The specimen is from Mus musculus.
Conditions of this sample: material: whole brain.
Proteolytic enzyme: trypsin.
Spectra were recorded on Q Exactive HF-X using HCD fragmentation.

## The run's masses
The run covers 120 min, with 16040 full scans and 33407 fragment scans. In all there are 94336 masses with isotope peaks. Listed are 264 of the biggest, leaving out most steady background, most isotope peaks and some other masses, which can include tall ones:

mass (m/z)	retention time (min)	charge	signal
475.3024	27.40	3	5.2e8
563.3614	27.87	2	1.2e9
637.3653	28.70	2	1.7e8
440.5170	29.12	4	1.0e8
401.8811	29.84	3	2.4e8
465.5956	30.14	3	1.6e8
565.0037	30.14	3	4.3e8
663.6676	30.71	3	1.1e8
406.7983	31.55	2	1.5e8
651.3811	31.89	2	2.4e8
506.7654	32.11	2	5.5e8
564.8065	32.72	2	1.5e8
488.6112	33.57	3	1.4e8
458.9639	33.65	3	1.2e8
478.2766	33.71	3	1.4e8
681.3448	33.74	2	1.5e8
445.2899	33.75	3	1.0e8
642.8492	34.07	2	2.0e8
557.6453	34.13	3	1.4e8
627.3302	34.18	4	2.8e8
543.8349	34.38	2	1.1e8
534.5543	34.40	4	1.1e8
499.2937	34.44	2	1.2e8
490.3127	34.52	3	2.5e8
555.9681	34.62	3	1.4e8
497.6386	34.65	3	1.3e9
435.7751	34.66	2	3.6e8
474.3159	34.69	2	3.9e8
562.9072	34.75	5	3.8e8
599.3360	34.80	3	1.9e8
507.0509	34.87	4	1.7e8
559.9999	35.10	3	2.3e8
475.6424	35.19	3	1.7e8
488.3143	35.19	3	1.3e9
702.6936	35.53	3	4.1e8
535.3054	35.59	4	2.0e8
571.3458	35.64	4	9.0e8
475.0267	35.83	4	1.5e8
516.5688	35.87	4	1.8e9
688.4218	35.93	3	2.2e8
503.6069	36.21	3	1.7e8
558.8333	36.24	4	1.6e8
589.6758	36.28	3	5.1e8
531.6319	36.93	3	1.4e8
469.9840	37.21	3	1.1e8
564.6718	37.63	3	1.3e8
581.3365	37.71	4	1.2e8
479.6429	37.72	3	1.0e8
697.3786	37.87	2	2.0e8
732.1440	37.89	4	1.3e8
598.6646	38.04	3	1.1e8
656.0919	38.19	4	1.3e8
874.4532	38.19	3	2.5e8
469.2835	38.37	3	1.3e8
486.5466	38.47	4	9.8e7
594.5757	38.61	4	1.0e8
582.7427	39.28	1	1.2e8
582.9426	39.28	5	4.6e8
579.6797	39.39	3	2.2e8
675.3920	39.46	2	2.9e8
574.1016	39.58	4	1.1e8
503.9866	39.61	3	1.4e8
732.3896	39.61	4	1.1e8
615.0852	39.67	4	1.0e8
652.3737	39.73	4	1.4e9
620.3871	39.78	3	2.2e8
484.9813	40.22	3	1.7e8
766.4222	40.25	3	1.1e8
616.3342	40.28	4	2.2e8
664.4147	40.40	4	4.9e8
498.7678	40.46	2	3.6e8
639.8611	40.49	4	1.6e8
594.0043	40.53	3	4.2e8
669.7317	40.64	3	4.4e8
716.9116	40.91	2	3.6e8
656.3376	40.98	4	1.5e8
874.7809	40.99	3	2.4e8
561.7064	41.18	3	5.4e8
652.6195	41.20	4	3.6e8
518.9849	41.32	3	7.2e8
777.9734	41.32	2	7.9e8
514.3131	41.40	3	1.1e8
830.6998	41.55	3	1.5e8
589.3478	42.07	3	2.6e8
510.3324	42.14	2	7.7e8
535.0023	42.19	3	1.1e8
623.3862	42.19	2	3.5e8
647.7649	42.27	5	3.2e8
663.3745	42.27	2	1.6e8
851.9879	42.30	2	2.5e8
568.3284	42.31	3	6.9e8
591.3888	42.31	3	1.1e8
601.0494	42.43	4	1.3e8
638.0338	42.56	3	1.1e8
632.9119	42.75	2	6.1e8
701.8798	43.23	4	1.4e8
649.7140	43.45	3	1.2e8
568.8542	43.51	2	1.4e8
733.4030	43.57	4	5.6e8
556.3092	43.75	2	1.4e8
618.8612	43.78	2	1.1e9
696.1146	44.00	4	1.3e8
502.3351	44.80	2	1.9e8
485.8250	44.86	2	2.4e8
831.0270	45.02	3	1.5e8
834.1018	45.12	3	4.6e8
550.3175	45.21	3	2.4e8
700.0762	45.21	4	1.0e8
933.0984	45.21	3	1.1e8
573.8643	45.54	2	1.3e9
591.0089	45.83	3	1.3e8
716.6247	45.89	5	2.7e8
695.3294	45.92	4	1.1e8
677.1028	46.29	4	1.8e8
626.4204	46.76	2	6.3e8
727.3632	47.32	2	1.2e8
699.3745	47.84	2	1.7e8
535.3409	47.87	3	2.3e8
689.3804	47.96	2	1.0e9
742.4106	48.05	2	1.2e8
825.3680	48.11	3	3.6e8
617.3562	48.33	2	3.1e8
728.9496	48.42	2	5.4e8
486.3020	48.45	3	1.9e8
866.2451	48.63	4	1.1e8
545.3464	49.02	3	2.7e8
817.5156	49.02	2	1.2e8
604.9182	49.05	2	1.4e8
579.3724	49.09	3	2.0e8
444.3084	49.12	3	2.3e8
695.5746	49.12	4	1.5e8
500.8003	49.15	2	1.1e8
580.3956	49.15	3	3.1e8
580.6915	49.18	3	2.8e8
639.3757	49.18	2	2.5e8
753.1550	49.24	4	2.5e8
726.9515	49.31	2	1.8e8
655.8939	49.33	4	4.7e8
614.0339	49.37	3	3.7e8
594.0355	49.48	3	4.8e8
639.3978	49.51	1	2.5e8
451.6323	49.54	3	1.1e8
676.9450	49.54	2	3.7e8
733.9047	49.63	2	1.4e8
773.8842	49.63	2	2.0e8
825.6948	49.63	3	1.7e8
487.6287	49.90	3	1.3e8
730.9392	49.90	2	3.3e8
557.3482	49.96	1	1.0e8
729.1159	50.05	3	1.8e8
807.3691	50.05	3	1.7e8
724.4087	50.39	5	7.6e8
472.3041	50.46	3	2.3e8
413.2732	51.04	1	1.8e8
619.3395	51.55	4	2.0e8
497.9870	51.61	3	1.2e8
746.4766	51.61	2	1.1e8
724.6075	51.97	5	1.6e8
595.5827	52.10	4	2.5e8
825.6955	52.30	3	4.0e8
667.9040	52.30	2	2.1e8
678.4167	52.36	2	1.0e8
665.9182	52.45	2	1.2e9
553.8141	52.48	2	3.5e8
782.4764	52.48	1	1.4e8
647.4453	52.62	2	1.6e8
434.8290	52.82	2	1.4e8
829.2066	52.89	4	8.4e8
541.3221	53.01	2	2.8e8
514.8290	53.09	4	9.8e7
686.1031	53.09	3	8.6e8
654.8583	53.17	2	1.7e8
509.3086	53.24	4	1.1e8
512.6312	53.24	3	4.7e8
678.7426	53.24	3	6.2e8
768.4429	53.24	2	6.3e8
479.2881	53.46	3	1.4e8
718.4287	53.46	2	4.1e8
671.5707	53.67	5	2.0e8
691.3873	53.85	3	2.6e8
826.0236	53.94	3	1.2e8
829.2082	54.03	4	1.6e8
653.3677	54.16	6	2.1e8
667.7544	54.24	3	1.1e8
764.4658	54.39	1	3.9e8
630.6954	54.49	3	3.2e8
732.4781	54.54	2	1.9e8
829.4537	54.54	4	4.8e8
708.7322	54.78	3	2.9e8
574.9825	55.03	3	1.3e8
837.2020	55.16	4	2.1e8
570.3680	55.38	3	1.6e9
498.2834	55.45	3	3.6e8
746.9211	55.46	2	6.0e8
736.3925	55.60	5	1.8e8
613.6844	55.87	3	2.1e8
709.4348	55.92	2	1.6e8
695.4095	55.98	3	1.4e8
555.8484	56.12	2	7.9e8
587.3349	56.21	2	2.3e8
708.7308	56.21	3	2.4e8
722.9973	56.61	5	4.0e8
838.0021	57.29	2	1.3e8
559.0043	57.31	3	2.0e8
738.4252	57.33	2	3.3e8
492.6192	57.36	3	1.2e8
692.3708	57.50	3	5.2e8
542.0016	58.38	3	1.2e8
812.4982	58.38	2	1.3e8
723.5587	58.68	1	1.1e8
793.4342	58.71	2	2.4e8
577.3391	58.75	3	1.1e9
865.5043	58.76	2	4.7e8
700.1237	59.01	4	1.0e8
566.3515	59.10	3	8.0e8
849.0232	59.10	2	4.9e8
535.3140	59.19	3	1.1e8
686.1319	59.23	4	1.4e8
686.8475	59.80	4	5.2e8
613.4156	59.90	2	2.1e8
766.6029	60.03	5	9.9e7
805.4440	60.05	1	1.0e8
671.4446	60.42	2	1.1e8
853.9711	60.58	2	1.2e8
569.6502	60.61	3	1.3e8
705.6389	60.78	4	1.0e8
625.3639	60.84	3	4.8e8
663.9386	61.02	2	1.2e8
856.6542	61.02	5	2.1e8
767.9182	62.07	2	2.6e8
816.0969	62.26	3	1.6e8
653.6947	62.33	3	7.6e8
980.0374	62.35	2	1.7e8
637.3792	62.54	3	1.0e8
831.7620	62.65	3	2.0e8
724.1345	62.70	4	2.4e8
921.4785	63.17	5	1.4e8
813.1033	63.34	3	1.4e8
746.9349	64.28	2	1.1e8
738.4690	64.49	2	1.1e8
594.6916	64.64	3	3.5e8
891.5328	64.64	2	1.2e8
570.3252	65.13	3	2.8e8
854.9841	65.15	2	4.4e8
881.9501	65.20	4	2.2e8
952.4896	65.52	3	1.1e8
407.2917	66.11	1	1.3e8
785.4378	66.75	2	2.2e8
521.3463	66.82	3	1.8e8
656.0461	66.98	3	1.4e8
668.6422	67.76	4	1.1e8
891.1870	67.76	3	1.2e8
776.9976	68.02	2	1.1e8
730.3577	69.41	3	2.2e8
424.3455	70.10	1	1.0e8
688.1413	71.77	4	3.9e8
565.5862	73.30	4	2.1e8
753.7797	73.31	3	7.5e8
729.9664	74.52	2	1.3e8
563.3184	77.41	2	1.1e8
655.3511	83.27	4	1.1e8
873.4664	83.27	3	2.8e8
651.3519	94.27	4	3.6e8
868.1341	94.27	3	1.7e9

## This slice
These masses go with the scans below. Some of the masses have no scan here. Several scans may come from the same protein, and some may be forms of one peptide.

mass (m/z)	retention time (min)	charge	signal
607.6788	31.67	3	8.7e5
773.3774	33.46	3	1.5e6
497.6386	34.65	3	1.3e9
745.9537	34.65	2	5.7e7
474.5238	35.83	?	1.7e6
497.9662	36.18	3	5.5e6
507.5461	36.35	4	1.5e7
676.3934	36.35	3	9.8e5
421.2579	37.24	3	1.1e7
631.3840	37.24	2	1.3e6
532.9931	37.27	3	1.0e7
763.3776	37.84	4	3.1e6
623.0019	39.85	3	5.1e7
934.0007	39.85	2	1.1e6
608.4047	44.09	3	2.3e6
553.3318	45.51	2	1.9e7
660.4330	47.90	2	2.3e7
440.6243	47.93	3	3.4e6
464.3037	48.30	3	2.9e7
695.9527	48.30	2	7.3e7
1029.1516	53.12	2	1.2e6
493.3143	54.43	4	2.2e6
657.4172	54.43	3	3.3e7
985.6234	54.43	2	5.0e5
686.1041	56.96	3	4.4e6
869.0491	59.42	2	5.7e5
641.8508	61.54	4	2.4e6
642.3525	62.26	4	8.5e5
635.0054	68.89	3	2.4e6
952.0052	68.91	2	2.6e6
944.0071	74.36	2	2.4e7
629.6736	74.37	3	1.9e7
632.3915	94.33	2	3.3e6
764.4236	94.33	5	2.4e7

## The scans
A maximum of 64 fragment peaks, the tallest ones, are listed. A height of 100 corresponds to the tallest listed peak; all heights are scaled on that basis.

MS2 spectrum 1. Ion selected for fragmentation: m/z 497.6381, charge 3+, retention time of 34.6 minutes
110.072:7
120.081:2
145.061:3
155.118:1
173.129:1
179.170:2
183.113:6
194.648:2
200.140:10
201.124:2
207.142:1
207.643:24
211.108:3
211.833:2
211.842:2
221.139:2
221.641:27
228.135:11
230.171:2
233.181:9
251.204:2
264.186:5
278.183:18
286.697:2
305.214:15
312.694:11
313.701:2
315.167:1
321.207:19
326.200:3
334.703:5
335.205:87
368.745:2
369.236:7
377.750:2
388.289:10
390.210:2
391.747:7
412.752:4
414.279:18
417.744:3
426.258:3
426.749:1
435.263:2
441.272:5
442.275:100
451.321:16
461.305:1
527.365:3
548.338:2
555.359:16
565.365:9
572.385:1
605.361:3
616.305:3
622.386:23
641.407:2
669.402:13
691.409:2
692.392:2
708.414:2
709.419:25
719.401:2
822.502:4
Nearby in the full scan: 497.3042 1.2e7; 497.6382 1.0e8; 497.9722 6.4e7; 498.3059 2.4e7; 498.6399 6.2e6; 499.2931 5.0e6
Ions assigned:
immonium H 110.072
int(SG) 145.061
int(LS-CO) 173.129
int(LS-H2O) 183.113
int(LN-CO) 200.140
int(LS) 201.124
b1(2+) 221.641
int(LN) 228.135
b2(2+) 278.183
tag ion 305.214
int(NLS) 315.167
b3-H2O(2+) 326.200
b3(2+) 335.205
b4(2+) 391.747
a1 414.279
b5-H2O(2+) 426.258
b5-NH3(2+) 426.749
b5(2+) 435.263
b1 442.275
y1 451.321
a2 527.365
y2-NH3 548.338
b2 555.359
y2 565.365
y3-NH3 605.361
y3 622.386
a3 641.407
b3 669.402
y4-H2O 691.409
y4-NH3 692.392
y4 709.419
y5 822.502
Putative peptide: [+304.2071]-HLNLSGNK[+304.2071]
Assignment confidence: very strong

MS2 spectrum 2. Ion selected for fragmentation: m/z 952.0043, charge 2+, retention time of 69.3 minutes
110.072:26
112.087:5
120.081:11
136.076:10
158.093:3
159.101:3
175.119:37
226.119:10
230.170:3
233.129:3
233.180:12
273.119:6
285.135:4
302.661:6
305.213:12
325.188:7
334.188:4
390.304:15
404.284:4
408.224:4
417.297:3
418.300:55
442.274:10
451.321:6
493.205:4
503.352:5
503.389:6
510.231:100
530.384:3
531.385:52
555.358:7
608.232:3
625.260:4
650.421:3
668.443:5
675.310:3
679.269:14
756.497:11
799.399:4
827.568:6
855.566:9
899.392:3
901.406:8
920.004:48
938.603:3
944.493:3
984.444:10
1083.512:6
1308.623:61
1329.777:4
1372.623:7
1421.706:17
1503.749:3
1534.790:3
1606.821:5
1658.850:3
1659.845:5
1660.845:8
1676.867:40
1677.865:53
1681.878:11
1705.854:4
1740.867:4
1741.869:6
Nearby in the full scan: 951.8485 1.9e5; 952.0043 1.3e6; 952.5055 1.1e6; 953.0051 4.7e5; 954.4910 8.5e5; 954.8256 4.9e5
Ions assigned:
immonium R-NH3 112.087
immonium Y 136.076
y1-NH3 158.093
y1 175.119
int(PQ) 226.119
y2-NH3 273.119
tag ion 305.213
int(PQV) 325.188
a1 390.304
b1 418.300
y4-NH3 493.205
a2 503.389
y4 510.231
b2 531.385
y5-NH3 608.232
y5 625.260
b4 756.497
a5 827.568
b5 855.566
y7 901.406
p-CH4SO(2+) 920.004
b6-CH4SO 938.603
y8-CH4SO 984.444
y9-CH4SO 1083.512
y11-CH4SO 1308.623
b9-CH4SO 1329.777
y11 1372.623
y12-CH4SO 1421.706
Putative peptide: [+304.2071]-LLPQVM[+15.9949]YLDGYDR
Assignment confidence: very strong

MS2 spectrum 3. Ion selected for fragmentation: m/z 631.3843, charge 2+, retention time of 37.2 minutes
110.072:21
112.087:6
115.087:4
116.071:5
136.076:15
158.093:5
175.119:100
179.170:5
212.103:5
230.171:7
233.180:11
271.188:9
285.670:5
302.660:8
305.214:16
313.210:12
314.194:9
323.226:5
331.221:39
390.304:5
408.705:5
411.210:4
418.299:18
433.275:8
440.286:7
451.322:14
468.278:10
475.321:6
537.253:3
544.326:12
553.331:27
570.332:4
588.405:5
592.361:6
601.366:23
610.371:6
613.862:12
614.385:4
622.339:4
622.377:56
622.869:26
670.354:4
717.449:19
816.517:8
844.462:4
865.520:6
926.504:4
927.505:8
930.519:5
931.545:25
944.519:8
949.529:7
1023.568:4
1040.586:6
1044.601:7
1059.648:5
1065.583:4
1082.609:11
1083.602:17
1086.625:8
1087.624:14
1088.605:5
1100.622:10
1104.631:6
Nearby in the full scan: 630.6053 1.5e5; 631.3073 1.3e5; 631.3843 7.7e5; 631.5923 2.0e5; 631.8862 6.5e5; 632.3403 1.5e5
Ions assigned:
immonium R-NH3 112.087
y1-NH3 158.093
y1 175.119
tag ion 305.214
y2-H2O 313.210
y2-NH3 314.194
y2 331.221
a1 390.304
b1 418.299
b2 475.321
b7(2+) 544.326
b3 588.405
p-H2O(2+) 622.377
p-NH3(2+) 622.869
b4 717.449
b5 816.517
y7 844.462
b6 931.545
Putative peptide: [+304.2071]-IGLEVDRR
Assignment confidence: very strong

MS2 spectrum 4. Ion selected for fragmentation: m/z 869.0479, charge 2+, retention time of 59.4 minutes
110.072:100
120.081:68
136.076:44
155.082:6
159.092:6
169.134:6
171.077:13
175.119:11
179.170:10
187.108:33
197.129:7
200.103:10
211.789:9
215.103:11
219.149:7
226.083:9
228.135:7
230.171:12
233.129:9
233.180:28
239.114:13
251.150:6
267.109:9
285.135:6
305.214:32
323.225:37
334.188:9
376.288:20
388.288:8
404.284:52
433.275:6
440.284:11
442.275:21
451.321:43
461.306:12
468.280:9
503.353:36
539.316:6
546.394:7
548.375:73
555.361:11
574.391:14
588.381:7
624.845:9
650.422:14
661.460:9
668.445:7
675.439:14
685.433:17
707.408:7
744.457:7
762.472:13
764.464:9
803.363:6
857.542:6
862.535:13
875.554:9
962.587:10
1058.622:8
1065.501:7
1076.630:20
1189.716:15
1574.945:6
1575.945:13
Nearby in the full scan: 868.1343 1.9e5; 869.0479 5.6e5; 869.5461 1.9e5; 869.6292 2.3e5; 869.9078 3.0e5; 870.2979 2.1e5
Ions assigned:
tag ion 305.214
a1 376.288
b1 404.284
y1 451.321
b2 461.306
a3 546.394
y2 548.375
b3 574.391
y3 661.460
b4 675.439
b5-H2O 744.457
b5 762.472
b6-H2O 857.542
y5 862.535
b6 875.554
b7 962.587
b8-H2O 1058.622
b8 1076.630
b9 1189.716
Putative peptide: [+304.2071]-VGLTSISNLPK[+304.2071]
Assignment confidence: very strong

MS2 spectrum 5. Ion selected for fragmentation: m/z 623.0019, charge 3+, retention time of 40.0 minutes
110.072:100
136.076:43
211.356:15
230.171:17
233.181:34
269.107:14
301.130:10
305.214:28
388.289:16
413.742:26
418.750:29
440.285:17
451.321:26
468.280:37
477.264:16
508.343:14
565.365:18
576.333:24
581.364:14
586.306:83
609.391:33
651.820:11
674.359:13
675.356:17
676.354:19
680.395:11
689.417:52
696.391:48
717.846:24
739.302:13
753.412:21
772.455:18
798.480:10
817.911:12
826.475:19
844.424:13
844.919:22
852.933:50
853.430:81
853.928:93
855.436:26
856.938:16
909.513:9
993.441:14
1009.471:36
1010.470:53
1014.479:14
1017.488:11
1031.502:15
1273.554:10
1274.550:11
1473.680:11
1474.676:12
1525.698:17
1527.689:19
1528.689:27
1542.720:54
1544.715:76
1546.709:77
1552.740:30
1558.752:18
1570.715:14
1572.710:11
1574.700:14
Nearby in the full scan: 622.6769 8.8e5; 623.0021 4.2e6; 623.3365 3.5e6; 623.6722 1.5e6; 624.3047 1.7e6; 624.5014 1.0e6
Ions assigned:
immonium Y 136.076
tag ion 305.214
y4(2+) 418.750
a1 440.285
y1 451.321
b1 468.280
y2 565.365
b2 581.364
y7(2+) 586.306
b8(2+) 651.820
y3 680.395
b3 696.391
b4 753.412
b6 1031.502
Putative peptide: [+304.2071]-YLDGYDRDNK[+304.2071]
Assignment confidence: very strong

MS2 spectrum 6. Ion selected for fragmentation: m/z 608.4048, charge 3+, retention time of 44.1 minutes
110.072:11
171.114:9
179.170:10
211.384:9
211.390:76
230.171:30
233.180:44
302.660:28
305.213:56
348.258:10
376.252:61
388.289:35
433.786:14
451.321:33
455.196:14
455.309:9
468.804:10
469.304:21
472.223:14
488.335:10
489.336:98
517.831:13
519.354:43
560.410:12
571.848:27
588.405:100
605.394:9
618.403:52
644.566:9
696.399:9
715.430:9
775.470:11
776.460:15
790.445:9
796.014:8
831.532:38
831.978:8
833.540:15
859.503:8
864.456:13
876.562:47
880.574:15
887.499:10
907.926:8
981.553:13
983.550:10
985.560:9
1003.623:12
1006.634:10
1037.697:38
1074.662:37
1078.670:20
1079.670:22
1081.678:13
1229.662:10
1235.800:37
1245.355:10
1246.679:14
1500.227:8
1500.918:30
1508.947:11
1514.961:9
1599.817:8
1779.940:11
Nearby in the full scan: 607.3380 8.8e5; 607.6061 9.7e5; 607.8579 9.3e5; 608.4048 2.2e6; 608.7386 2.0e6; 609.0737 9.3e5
Ions assigned:
tag ion 305.213
a1 348.258
b1 376.252
y1 451.321
b2 489.336
y4(2+) 519.354
a3 560.410
b3 588.405
y6(2+) 618.403
y4 1037.697
y6 1235.800
Putative peptide: [+304.2071]-ALVPTPGK[+304.2071]K[+304.2071]
Assignment confidence: strong

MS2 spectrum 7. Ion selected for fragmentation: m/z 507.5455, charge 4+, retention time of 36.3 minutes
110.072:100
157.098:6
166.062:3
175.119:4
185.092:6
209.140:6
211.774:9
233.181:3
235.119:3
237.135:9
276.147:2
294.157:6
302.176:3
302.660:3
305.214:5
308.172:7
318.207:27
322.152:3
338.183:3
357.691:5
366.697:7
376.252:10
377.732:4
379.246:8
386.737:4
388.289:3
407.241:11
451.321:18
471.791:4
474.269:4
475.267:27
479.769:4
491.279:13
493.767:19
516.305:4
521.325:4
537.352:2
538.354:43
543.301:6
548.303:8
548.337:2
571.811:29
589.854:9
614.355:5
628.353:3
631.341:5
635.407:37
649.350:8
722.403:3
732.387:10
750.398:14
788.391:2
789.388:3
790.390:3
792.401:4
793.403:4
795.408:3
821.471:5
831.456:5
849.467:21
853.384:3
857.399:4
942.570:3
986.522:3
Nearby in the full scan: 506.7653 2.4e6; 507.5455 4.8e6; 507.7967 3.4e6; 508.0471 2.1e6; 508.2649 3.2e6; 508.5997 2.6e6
Ions assigned:
immonium H 110.072
int(VG) 157.098
int(PS) 185.092
int(VH-CO) 209.140
int(HP) 235.119
int(VH) 237.135
int(HVG) 294.157
tag ion 305.214
int(GIH) 308.172
y3(2+) 318.207
int(HPS) 322.152
int(TVH) 338.183
b1 376.252
y4-H2O(2+) 377.732
y4(2+) 386.737
int(HVGI) 407.241
y1 451.321
y6(2+) 471.791
b2 491.279
b7(2+) 493.767
y7(2+) 521.325
y2 538.354
b8(2+) 543.301
b3 548.303
b9(2+) 571.811
y8(2+) 589.854
b10(2+) 628.353
b4-H2O 631.341
y3 635.407
b4 649.350
a5 722.403
b5-H2O 732.387
b5 750.398
a6 821.471
b6-H2O 831.456
b6 849.467
y6 942.570
b7 986.522
Putative peptide: [+304.2071]-AN[+0.9840]GTTVHVGIHPSK[+304.2071]
Assignment confidence: very strong

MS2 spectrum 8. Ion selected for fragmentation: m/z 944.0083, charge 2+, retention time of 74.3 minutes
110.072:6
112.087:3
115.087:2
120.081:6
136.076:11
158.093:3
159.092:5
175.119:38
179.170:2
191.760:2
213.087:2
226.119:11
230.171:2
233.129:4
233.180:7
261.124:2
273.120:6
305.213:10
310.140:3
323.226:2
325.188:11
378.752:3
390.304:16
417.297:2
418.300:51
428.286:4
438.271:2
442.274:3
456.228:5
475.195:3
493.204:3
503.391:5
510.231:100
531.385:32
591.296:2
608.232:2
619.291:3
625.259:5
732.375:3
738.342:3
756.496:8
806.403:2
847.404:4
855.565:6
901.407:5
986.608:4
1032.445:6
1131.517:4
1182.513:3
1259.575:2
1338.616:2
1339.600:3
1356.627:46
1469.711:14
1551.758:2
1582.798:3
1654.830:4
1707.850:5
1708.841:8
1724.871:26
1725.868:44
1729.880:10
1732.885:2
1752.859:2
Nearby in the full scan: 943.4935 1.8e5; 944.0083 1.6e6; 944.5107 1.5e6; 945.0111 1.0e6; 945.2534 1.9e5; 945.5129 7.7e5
Compared with scan 2, this peptide measures about 15.99 Da lighter. The peaks in common include that scan's b1, b2, b4, b5, y1, y4, y5 and y7. Moved by the same mass: scan 2's y11 to 1356.627.
Ions assigned:
immonium R-NH3 112.087
immonium Y 136.076
y1-NH3 158.093
y1 175.119
int(PQ) 226.119
y2-NH3 273.120
tag ion 305.213
int(PQV) 325.188
a1 390.304
b1 418.300
int(LPQV) 438.271
int(PQVM) 456.228
y4-NH3 493.204
a2 503.391
y4 510.231
b2 531.385
y5-NH3 608.232
int(PQVMY) 619.291
y5 625.259
int(PQVMYL) 732.375
y6 738.342
b4 756.496
b5 855.565
y7 901.407
b6 986.608
y8 1032.445
y9 1131.517
y10 1259.575
y11-H2O 1338.616
y11-NH3 1339.600
y11 1356.627
y12 1469.711
Putative peptide: [+304.2071]-LLPQVMYLDGYDR
Assignment confidence: very strong

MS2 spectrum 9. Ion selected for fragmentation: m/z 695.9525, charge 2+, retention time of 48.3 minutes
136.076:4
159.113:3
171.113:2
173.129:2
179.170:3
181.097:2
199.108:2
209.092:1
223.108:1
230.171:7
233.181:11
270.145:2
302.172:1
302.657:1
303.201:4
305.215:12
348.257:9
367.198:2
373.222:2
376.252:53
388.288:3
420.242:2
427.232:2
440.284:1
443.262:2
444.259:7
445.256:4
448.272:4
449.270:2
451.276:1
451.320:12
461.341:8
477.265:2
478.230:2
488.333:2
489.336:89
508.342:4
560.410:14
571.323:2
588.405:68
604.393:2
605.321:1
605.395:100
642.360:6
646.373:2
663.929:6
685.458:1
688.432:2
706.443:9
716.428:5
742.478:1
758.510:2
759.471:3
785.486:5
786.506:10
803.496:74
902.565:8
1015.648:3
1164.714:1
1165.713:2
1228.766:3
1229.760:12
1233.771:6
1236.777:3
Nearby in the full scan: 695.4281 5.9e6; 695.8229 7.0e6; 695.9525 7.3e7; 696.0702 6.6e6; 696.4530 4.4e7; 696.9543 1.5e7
Relative to scan 6, this peptide measures about 432.30 Da lighter. The peaks in common include scan 6's b1, b2, b3 and y1. Shifted by that mass: that scan's y4 to 605.395 (y3 here), y6 to 803.496 (y5 here).
Ions assigned:
int(PT-CO) 171.113
int(PT-H2O) 181.097
int(PT) 199.108
tag ion 305.215
a1 348.257
b1 376.252
y1 451.320
a2 461.341
b2 489.336
y2 508.342
a3 560.410
b3 588.405
y3 605.395
b4 685.458
y4-H2O 688.432
y4 706.443
a5 758.510
y5-H2O 785.486
b5 786.506
y5 803.496
y6 902.565
y7 1015.648
Putative peptide: [+304.2071]-ALVPTPGK[+304.2071]
Assignment confidence: very strong

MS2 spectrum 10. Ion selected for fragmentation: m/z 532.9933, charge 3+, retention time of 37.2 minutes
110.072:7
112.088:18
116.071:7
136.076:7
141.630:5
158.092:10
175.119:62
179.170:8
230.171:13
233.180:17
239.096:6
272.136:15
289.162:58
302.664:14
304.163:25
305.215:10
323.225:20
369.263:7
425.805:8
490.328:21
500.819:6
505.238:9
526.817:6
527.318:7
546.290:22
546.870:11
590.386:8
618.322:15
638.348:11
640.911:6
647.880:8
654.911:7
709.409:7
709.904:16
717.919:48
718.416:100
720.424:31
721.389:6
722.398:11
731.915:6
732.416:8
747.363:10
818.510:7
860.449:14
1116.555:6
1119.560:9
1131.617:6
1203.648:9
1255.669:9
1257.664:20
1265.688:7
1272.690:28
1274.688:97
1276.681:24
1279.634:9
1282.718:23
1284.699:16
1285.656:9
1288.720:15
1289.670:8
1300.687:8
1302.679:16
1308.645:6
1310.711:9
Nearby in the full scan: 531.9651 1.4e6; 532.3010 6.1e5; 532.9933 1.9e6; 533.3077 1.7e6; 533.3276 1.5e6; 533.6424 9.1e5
Ions assigned:
immonium R-NH3 112.088
y1-NH3 158.092
y1 175.119
y2-NH3 272.136
y2 289.162
tag ion 305.215
b1(2+) 369.263
b2(2+) 425.805
b3(2+) 490.328
y4 505.238
p-NH3(3+) 527.318
b4(2+) 546.870
b5(2+) 590.386
y5 618.322
b6(2+) 654.911
y6 747.363
y7 860.449
Putative peptide: [+304.2071]-K[+304.2071]LELSENR
Assignment confidence: very strong

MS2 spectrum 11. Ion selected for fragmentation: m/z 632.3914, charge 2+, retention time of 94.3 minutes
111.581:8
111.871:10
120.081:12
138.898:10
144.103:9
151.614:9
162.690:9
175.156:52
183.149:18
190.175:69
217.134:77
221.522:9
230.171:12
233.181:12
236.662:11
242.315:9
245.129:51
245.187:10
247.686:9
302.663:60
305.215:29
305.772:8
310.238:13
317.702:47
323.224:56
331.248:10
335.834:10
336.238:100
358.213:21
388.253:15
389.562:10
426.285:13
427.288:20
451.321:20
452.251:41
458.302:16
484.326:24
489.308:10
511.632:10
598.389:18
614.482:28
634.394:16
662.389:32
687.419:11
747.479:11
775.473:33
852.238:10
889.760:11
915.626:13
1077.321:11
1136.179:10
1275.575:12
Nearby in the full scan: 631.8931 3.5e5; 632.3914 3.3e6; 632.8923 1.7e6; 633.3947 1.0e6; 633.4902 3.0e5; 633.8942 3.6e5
Ions assigned:
immonium F 120.081
y2 245.187
tag ion 305.215
b1 452.251
y4 489.308
b3-CH4SO 598.389
a3 634.394
b3 662.389
a4 747.479
b4 775.473
Putative peptide: [+304.2071]-M[+15.9949]PIIPFLL
Assignment confidence: strong

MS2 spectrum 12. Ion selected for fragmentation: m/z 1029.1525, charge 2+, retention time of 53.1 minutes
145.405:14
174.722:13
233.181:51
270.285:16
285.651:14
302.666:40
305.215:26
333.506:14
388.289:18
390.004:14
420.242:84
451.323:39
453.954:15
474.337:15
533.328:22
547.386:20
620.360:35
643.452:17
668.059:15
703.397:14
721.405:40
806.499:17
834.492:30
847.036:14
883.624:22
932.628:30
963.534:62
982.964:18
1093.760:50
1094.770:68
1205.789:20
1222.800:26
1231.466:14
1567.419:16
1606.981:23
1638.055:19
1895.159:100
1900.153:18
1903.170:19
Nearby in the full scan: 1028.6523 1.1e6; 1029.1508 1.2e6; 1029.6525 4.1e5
Ions assigned:
tag ion 305.215
b1 420.242
y1 451.323
b2 533.328
b3 620.360
int(PLK[+304.2071]) 643.452
b4-H2O 703.397
b4 721.405
a5 806.499
b5 834.492
y2 883.624
b6 963.534
y4 1093.760
y4 iso1 1094.770
y5-NH3 1205.789
y5 1222.800
Putative peptide: [+304.2071]-DLSTIEPLK[+304.2071]K[+304.2071] as its M+1 isotope
Assignment confidence: very strong

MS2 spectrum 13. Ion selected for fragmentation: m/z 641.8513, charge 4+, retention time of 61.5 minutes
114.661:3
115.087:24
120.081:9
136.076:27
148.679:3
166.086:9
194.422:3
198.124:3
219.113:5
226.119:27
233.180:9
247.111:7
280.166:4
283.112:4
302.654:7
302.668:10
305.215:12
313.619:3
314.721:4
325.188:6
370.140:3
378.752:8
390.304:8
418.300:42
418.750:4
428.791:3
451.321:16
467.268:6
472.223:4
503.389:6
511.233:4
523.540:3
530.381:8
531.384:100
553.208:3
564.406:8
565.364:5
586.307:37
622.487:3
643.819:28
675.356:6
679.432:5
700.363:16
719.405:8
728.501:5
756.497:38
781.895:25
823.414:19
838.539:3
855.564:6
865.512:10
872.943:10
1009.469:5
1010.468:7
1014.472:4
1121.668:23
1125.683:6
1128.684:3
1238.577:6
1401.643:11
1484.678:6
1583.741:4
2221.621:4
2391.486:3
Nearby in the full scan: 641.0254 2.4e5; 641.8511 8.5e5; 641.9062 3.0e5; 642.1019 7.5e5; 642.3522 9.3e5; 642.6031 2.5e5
Against scan 2, the neutral mass is about 661.38 Da heavier. Shared peaks include scan 2's b1, b2, b4 and b5.
Ions assigned:
immonium Y 136.076
int(PQ-CO) 198.124
int(PQ) 226.119
int(VM[+15.9949]) 247.111
tag ion 305.215
int(PQV) 325.188
a1 390.304
b1 418.300
y4(2+) 418.750
y1 451.321
int(PQVM[+15.9949]) 472.223
a2 503.389
b2 531.384
y2 565.364
y7(2+) 586.307
y8(2+) 643.819
y9(2+) 700.363
a4 728.501
b4 756.497
y10(2+) 781.895
b5-NH3 838.539
b5 855.564
Putative peptide: [+304.2071]-LLPQVM[+15.9949]YLDGYDRDNK[+304.2071]
Assignment confidence: very strong

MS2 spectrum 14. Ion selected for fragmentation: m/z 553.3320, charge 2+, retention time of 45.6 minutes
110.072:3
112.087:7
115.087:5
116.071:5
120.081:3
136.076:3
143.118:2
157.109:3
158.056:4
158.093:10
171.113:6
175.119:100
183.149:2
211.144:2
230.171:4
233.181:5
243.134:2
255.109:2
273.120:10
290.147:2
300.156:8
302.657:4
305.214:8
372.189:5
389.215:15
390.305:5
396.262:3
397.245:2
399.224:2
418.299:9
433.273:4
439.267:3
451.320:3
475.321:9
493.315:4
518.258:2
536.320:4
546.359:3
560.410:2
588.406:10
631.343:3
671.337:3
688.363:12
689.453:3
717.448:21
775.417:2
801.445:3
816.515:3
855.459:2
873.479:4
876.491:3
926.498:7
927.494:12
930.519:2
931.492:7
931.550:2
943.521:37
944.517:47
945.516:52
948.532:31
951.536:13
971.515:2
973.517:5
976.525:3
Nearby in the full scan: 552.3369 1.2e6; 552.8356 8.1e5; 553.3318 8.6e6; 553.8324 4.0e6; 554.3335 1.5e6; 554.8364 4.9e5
Relative to scan 3, this peptide measures about 156.10 Da lighter. The peaks in common include scan 3's b1, b2, b3, b4, b5, b6 and y1. Shifted by that mass: that scan's y7 to 688.363 (y6 here).
Ions assigned:
immonium R-NH3 112.087
y1-H2O 157.109
y1-NH3 158.093
y1 175.119
y2-NH3 273.120
y2 290.147
int(GLE) 300.156
tag ion 305.214
y3-NH3 372.189
y3 389.215
a1 390.305
int(GLEV) 399.224
b1 418.299
b2 475.321
y4 518.258
a3 560.410
b3 588.406
y5 631.343
y6-NH3 671.337
y6 688.363
a4 689.453
b4 717.448
b5 816.515
b6 931.550
Putative peptide: [+304.2071]-IGLEVDR
Assignment confidence: very strong

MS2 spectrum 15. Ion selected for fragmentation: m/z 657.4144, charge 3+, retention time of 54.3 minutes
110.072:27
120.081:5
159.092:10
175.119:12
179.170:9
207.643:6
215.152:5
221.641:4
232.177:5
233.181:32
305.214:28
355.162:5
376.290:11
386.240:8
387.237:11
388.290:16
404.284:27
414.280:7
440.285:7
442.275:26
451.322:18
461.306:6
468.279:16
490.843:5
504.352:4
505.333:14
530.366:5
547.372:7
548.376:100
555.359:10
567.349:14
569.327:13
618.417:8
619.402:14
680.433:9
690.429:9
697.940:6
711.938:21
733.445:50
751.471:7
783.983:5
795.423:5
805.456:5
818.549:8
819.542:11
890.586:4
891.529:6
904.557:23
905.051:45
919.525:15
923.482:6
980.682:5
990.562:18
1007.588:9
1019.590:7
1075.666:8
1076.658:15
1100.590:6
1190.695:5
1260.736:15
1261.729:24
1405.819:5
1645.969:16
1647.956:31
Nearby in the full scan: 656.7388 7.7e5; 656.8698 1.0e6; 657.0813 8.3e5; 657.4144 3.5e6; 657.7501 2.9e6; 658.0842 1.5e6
Ions assigned:
immonium W 159.092
tag ion 305.214
a1 376.290
b1 404.284
y1 451.322
y3(2+) 490.843
b2 505.333
y2-H2O 530.366
y2 548.376
b3 618.417
y5(2+) 619.402
int(WAK[+304.2071]) 690.429
b7(2+) 711.938
b4 733.445
y8(2+) 783.983
int(DWAK[+304.2071]) 805.456
a5 891.529
b5 919.525
y3 980.682
b6 990.562
Putative peptide: [+304.2071]-VTLDWAK[+304.2071]PK[+304.2071]
Assignment confidence: very strong

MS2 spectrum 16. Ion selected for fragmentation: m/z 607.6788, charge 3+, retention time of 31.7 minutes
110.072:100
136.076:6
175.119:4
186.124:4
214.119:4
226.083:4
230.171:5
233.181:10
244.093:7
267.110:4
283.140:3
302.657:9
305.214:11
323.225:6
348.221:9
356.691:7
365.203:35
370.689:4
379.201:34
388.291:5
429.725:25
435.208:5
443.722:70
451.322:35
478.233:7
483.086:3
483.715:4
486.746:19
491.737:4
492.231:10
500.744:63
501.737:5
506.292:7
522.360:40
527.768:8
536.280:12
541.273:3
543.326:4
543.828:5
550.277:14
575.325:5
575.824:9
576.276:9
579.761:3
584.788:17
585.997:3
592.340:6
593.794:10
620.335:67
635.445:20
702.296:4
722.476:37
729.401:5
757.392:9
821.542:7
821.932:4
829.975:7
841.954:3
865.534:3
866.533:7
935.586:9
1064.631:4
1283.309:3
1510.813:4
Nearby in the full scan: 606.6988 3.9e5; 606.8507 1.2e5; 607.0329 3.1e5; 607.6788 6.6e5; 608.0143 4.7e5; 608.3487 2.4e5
Ions assigned:
immonium H 110.072
int(NV-CO) 186.124
int(NV) 214.119
int(EN-H2O) 226.083
int(EN) 244.093
int(HE) 267.110
tag ion 305.214
b4-NH3(2+) 370.689
b4(2+) 379.201
b5-NH3(2+) 435.208
b5(2+) 443.722
y1 451.322
b6-H2O(2+) 491.737
b6-NH3(2+) 492.231
b6(2+) 500.744
b2 506.292
y2 522.360
b7-H2O(2+) 541.273
b7(2+) 550.277
b8-H2O(2+) 584.788
a3 592.340
b8(2+) 593.794
b3 620.335
y3 635.445
y4 722.476
a4 729.401
b4 757.392
y5 821.542
y6 935.586
y7 1064.631
Putative peptide: [+304.2071]-SNNHENVSLAK[+304.2071]
Assignment confidence: very strong

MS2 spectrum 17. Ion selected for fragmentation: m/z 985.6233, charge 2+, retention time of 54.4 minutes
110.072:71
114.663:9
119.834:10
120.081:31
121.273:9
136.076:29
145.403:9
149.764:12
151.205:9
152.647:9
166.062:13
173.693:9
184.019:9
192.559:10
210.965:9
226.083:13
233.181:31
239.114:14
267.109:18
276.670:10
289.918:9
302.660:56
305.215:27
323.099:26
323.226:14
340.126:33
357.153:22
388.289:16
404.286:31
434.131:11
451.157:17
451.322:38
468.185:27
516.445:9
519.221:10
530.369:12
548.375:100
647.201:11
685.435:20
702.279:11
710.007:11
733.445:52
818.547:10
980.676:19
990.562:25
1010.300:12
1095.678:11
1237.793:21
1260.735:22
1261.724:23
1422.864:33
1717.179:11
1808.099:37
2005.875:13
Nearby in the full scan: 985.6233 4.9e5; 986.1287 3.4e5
Same neutral mass as scan 15, in a different charge state and at about the same time. Shared peaks include that scan's b1, b4, b6, y1, y2 and y3.
Ions assigned:
tag ion 305.215
b1 404.286
y1 451.322
y2 548.375
b4 733.445
y3 980.676
b6 990.562
y5 1237.793
b7 1422.864
Putative peptide: [+304.2071]-VTLDWAK[+304.2071]PK[+304.2071]
Assignment confidence: very strong

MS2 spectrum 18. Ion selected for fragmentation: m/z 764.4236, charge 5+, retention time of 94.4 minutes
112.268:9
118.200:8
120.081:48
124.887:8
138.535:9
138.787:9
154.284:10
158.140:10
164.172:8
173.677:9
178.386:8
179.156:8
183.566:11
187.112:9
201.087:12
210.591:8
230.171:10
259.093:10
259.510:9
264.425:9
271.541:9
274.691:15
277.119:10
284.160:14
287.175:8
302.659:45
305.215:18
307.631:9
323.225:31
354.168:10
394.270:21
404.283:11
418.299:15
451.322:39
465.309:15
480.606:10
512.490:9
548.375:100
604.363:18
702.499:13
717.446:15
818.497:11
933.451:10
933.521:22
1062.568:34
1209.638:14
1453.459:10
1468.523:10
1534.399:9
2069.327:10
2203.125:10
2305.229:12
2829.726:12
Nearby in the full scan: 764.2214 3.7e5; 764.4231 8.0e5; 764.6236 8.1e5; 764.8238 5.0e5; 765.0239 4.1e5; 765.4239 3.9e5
Ions assigned:
immonium F 120.081
int(EE) 259.093
y2(2+) 274.691
int(EF) 277.119
tag ion 305.215
b1 418.299
y1 451.322
y2 548.375
b3 604.363
b4 717.446
b5 818.497
b6 933.521
b7 1062.568
b8 1209.638
Putative peptide: [+304.2071]-IEGLTDEFEELEFLSTINVGLTSISNLPK[+304.2071] as its M+1 isotope
Assignment confidence: strong

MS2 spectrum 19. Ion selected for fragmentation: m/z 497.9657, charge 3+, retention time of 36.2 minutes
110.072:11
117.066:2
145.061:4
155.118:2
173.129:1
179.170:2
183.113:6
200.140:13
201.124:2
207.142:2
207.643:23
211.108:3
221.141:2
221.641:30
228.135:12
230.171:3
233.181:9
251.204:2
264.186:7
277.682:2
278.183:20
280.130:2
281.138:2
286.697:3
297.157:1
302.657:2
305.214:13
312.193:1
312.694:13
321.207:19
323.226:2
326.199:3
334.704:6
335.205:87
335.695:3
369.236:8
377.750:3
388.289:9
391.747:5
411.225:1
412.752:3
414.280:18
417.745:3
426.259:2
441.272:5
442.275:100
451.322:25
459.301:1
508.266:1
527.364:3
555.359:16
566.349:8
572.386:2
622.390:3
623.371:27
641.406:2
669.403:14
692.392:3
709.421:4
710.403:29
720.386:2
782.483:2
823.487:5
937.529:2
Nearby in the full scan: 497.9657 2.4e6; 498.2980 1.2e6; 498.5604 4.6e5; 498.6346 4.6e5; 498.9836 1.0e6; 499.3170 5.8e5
Compared with scan 1, the neutral mass is about 0.98 Da heavier. Recurring here: scan 1's b1, b1(2+), b2, b2(2+), b3, b3(2+), b4(2+) and y1. Shifted by that mass: scan 1's y2 to 566.349, y3 to 623.371, y4 to 710.403, y5 to 823.487.
Ions assigned:
immonium H 110.072
int(SG-CO) 117.066
int(SG) 145.061
int(LS-CO) 173.129
int(LS-H2O) 183.113
int(LN-CO) 200.140
int(LS) 201.124
b1(2+) 221.641
int(LN) 228.135
b2(2+) 278.183
tag ion 305.214
y3(2+) 312.193
b3-H2O(2+) 326.199
b3(2+) 335.205
b4(2+) 391.747
a1 414.280
b5-H2O(2+) 426.259
b1 442.275
y1 451.322
a2 527.364
b2 555.359
y2 566.349
y3 623.371
a3 641.406
b3 669.403
y4-H2O 692.392
y4 710.403
b4 782.483
y5 823.487
y6 937.529
Putative peptide: [+304.2071]-HLNLSGN[+0.9840]K[+304.2071]
Assignment confidence: very strong

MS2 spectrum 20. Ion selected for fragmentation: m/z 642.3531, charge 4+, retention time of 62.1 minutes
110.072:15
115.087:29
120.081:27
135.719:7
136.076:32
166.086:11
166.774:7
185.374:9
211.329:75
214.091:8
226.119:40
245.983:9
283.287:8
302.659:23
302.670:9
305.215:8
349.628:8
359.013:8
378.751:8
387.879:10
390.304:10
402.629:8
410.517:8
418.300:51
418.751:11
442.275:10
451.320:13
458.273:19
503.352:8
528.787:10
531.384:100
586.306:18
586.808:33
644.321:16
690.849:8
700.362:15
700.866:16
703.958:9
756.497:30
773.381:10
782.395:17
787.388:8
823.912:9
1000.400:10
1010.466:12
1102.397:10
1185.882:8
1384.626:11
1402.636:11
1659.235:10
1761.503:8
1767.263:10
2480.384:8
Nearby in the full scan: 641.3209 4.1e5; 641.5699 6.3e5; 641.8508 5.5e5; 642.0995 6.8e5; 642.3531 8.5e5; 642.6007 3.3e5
Ions assigned:
immonium Y 136.076
tag ion 305.215
a1 390.304
b1 418.300
y4(2+) 418.751
y1 451.320
b2 531.384
y7(2+) 586.306
y7(2+) iso1 586.808
y9(2+) 700.362
y9(2+) iso1 700.866
b4 756.497
y10-NH3(2+) 773.381
Putative peptide: [+304.2071]-LLPQVM[+15.9949]YLDGYDRDNK[+304.2071] as its M+2 isotope
Assignment confidence: strong

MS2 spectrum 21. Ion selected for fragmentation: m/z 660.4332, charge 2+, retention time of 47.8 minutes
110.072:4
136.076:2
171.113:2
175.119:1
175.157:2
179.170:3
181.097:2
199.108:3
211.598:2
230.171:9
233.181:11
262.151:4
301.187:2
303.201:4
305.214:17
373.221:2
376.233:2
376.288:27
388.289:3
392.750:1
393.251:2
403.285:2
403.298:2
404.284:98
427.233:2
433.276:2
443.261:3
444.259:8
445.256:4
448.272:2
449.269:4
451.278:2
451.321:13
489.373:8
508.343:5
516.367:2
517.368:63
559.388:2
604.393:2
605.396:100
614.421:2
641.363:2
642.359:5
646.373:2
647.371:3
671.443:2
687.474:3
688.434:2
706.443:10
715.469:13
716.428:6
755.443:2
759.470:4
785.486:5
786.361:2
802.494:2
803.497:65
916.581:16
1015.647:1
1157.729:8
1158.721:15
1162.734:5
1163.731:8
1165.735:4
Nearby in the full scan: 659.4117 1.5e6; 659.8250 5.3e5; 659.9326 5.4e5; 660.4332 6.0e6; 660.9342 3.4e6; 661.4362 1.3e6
Ions assigned:
int(PT-CO) 171.113
int(PT-H2O) 181.097
int(PT) 199.108
tag ion 305.214
a1 376.288
y5-H2O(2+) 393.251
b1 404.284
y1 451.321
a2 489.373
y2 508.343
b2 517.368
y3 605.396
b3 614.421
a4 687.474
y4-H2O 688.434
y4 706.443
b4 715.469
y5-H2O 785.486
y5 803.497
y6 916.581
Putative peptide: [+304.2071]-VIPTPGK[+304.2071]
Assignment confidence: very strong

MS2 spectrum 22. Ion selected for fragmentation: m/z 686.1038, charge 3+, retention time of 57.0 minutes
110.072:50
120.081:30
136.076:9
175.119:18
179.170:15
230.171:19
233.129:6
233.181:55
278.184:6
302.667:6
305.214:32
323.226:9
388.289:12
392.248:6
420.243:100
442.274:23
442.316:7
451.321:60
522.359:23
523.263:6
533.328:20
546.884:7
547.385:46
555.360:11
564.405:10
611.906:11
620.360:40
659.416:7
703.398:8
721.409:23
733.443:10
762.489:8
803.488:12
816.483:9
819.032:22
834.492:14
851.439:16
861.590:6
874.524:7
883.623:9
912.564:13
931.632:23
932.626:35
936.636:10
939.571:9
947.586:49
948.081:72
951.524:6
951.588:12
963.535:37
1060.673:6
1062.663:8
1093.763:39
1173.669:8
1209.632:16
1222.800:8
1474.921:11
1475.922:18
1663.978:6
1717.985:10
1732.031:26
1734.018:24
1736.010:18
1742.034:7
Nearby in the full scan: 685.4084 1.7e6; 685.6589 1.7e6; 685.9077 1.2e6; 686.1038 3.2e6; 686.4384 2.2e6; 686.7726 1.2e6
Ions assigned:
tag ion 305.214
a1 392.248
b1 420.243
y2(2+) 442.316
y1 451.321
b2 533.328
y4(2+) 547.385
y5(2+) 611.906
b3 620.360
b4-H2O 703.398
b4 721.409
y8(2+) 762.489
b9(2+) 803.488
b5-H2O 816.483
y9(2+) 819.032
b5 834.492
y2 883.623
b6 963.535
y4 1093.763
b8 1173.669
y5 1222.800
Putative peptide: [+304.2071]-DLSTIEPLK[+304.2071]K[+304.2071]
Assignment confidence: very strong

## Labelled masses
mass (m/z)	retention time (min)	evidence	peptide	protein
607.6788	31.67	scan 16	[+304.2071]-SNNHENVSLAK[+304.2071]	Ythdc1
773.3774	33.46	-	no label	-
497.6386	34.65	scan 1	[+304.2071]-HLNLSGNK[+304.2071]	Anp32a (or a close relative)
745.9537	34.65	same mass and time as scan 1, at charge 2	[+304.2071]-HLNLSGNK[+304.2071]	Anp32a (or a close relative)
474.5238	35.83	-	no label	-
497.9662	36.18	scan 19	[+304.2071]-HLNLSGN[+0.9840]K[+304.2071]	Anp32a (or a close relative)
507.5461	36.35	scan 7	[+304.2071]-AN[+0.9840]GTTVHVGIHPSK[+304.2071]	Rpl26
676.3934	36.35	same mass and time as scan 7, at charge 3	[+304.2071]-AN[+0.9840]GTTVHVGIHPSK[+304.2071]	Rpl26
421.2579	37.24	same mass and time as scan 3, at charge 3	[+304.2071]-IGLEVDRR	Ythdc1
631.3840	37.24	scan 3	[+304.2071]-IGLEVDRR	Ythdc1
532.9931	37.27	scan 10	[+304.2071]-K[+304.2071]LELSENR	Anp32a (or a close relative)
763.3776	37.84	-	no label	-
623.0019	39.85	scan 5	[+304.2071]-YLDGYDRDNK[+304.2071]	Anp32a
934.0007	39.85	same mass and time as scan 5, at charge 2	[+304.2071]-YLDGYDRDNK[+304.2071]	Anp32a
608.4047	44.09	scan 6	[+304.2071]-ALVPTPGK[+304.2071]K[+304.2071]	Ncl
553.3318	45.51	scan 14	[+304.2071]-IGLEVDR	Ythdc1
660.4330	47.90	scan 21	[+304.2071]-VIPTPGK[+304.2071]	Ncl (or a close relative)
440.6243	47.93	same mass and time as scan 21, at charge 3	[+304.2071]-VIPTPGK[+304.2071]	Ncl (or a close relative)
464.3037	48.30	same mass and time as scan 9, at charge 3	[+304.2071]-ALVPTPGK[+304.2071]	Ncl
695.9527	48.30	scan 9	[+304.2071]-ALVPTPGK[+304.2071]	Ncl
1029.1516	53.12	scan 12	[+304.2071]-DLSTIEPLK[+304.2071]K[+304.2071] as its M+1 isotope	Anp32a
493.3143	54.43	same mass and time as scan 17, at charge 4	[+304.2071]-VTLDWAK[+304.2071]PK[+304.2071]	Ncl
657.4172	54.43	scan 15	[+304.2071]-VTLDWAK[+304.2071]PK[+304.2071]	Ncl
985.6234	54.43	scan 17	[+304.2071]-VTLDWAK[+304.2071]PK[+304.2071]	Ncl
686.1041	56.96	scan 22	[+304.2071]-DLSTIEPLK[+304.2071]K[+304.2071]	Anp32a
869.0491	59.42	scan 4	[+304.2071]-VGLTSISNLPK[+304.2071]	Anp32a
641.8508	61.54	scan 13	[+304.2071]-LLPQVM[+15.9949]YLDGYDRDNK[+304.2071]	Anp32a
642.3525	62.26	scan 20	[+304.2071]-LLPQVM[+15.9949]YLDGYDRDNK[+304.2071] as its M+2 isotope	Anp32a
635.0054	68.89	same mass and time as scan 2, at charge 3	[+304.2071]-LLPQVM[+15.9949]YLDGYDR	Anp32a
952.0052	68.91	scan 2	[+304.2071]-LLPQVM[+15.9949]YLDGYDR	Anp32a
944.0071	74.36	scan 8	[+304.2071]-LLPQVMYLDGYDR	Anp32a
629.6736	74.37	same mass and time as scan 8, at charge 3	[+304.2071]-LLPQVMYLDGYDR	Anp32a
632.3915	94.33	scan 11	[+304.2071]-M[+15.9949]PIIPFLL	Tecr
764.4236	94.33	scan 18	[+304.2071]-IEGLTDEFEELEFLSTINVGLTSISNLPK[+304.2071] as its M+1 isotope	Anp32a

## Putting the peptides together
- Scans 1, 2, 4, 5, 8, 10, 12, 13, 18, 19, 20 and 22: 8 peptides of Acidic leucine-rich nuclear phosphoprotein 32 family member A (Anp32a, O35381). These scans cover residues 34-62, 68-75, 92-99, 102-111 and 138-153 of its 247 residues. 2 of the peptides could also come from a close relative.
- Scans 3, 14 and 16: 3 peptides of YTH domain-containing protein 1 (Ythdc1, E9Q5K9). These scans cover residues 155-162 and 363-373 of its 736 residues.
- Scans 6, 9, 15, 17 and 21: 4 peptides of Nucleolin (Ncl, P09405). These scans cover residues 103-109, 117-125 and 637-645 of its 707 residues. 1 of the peptides could also come from a close relative.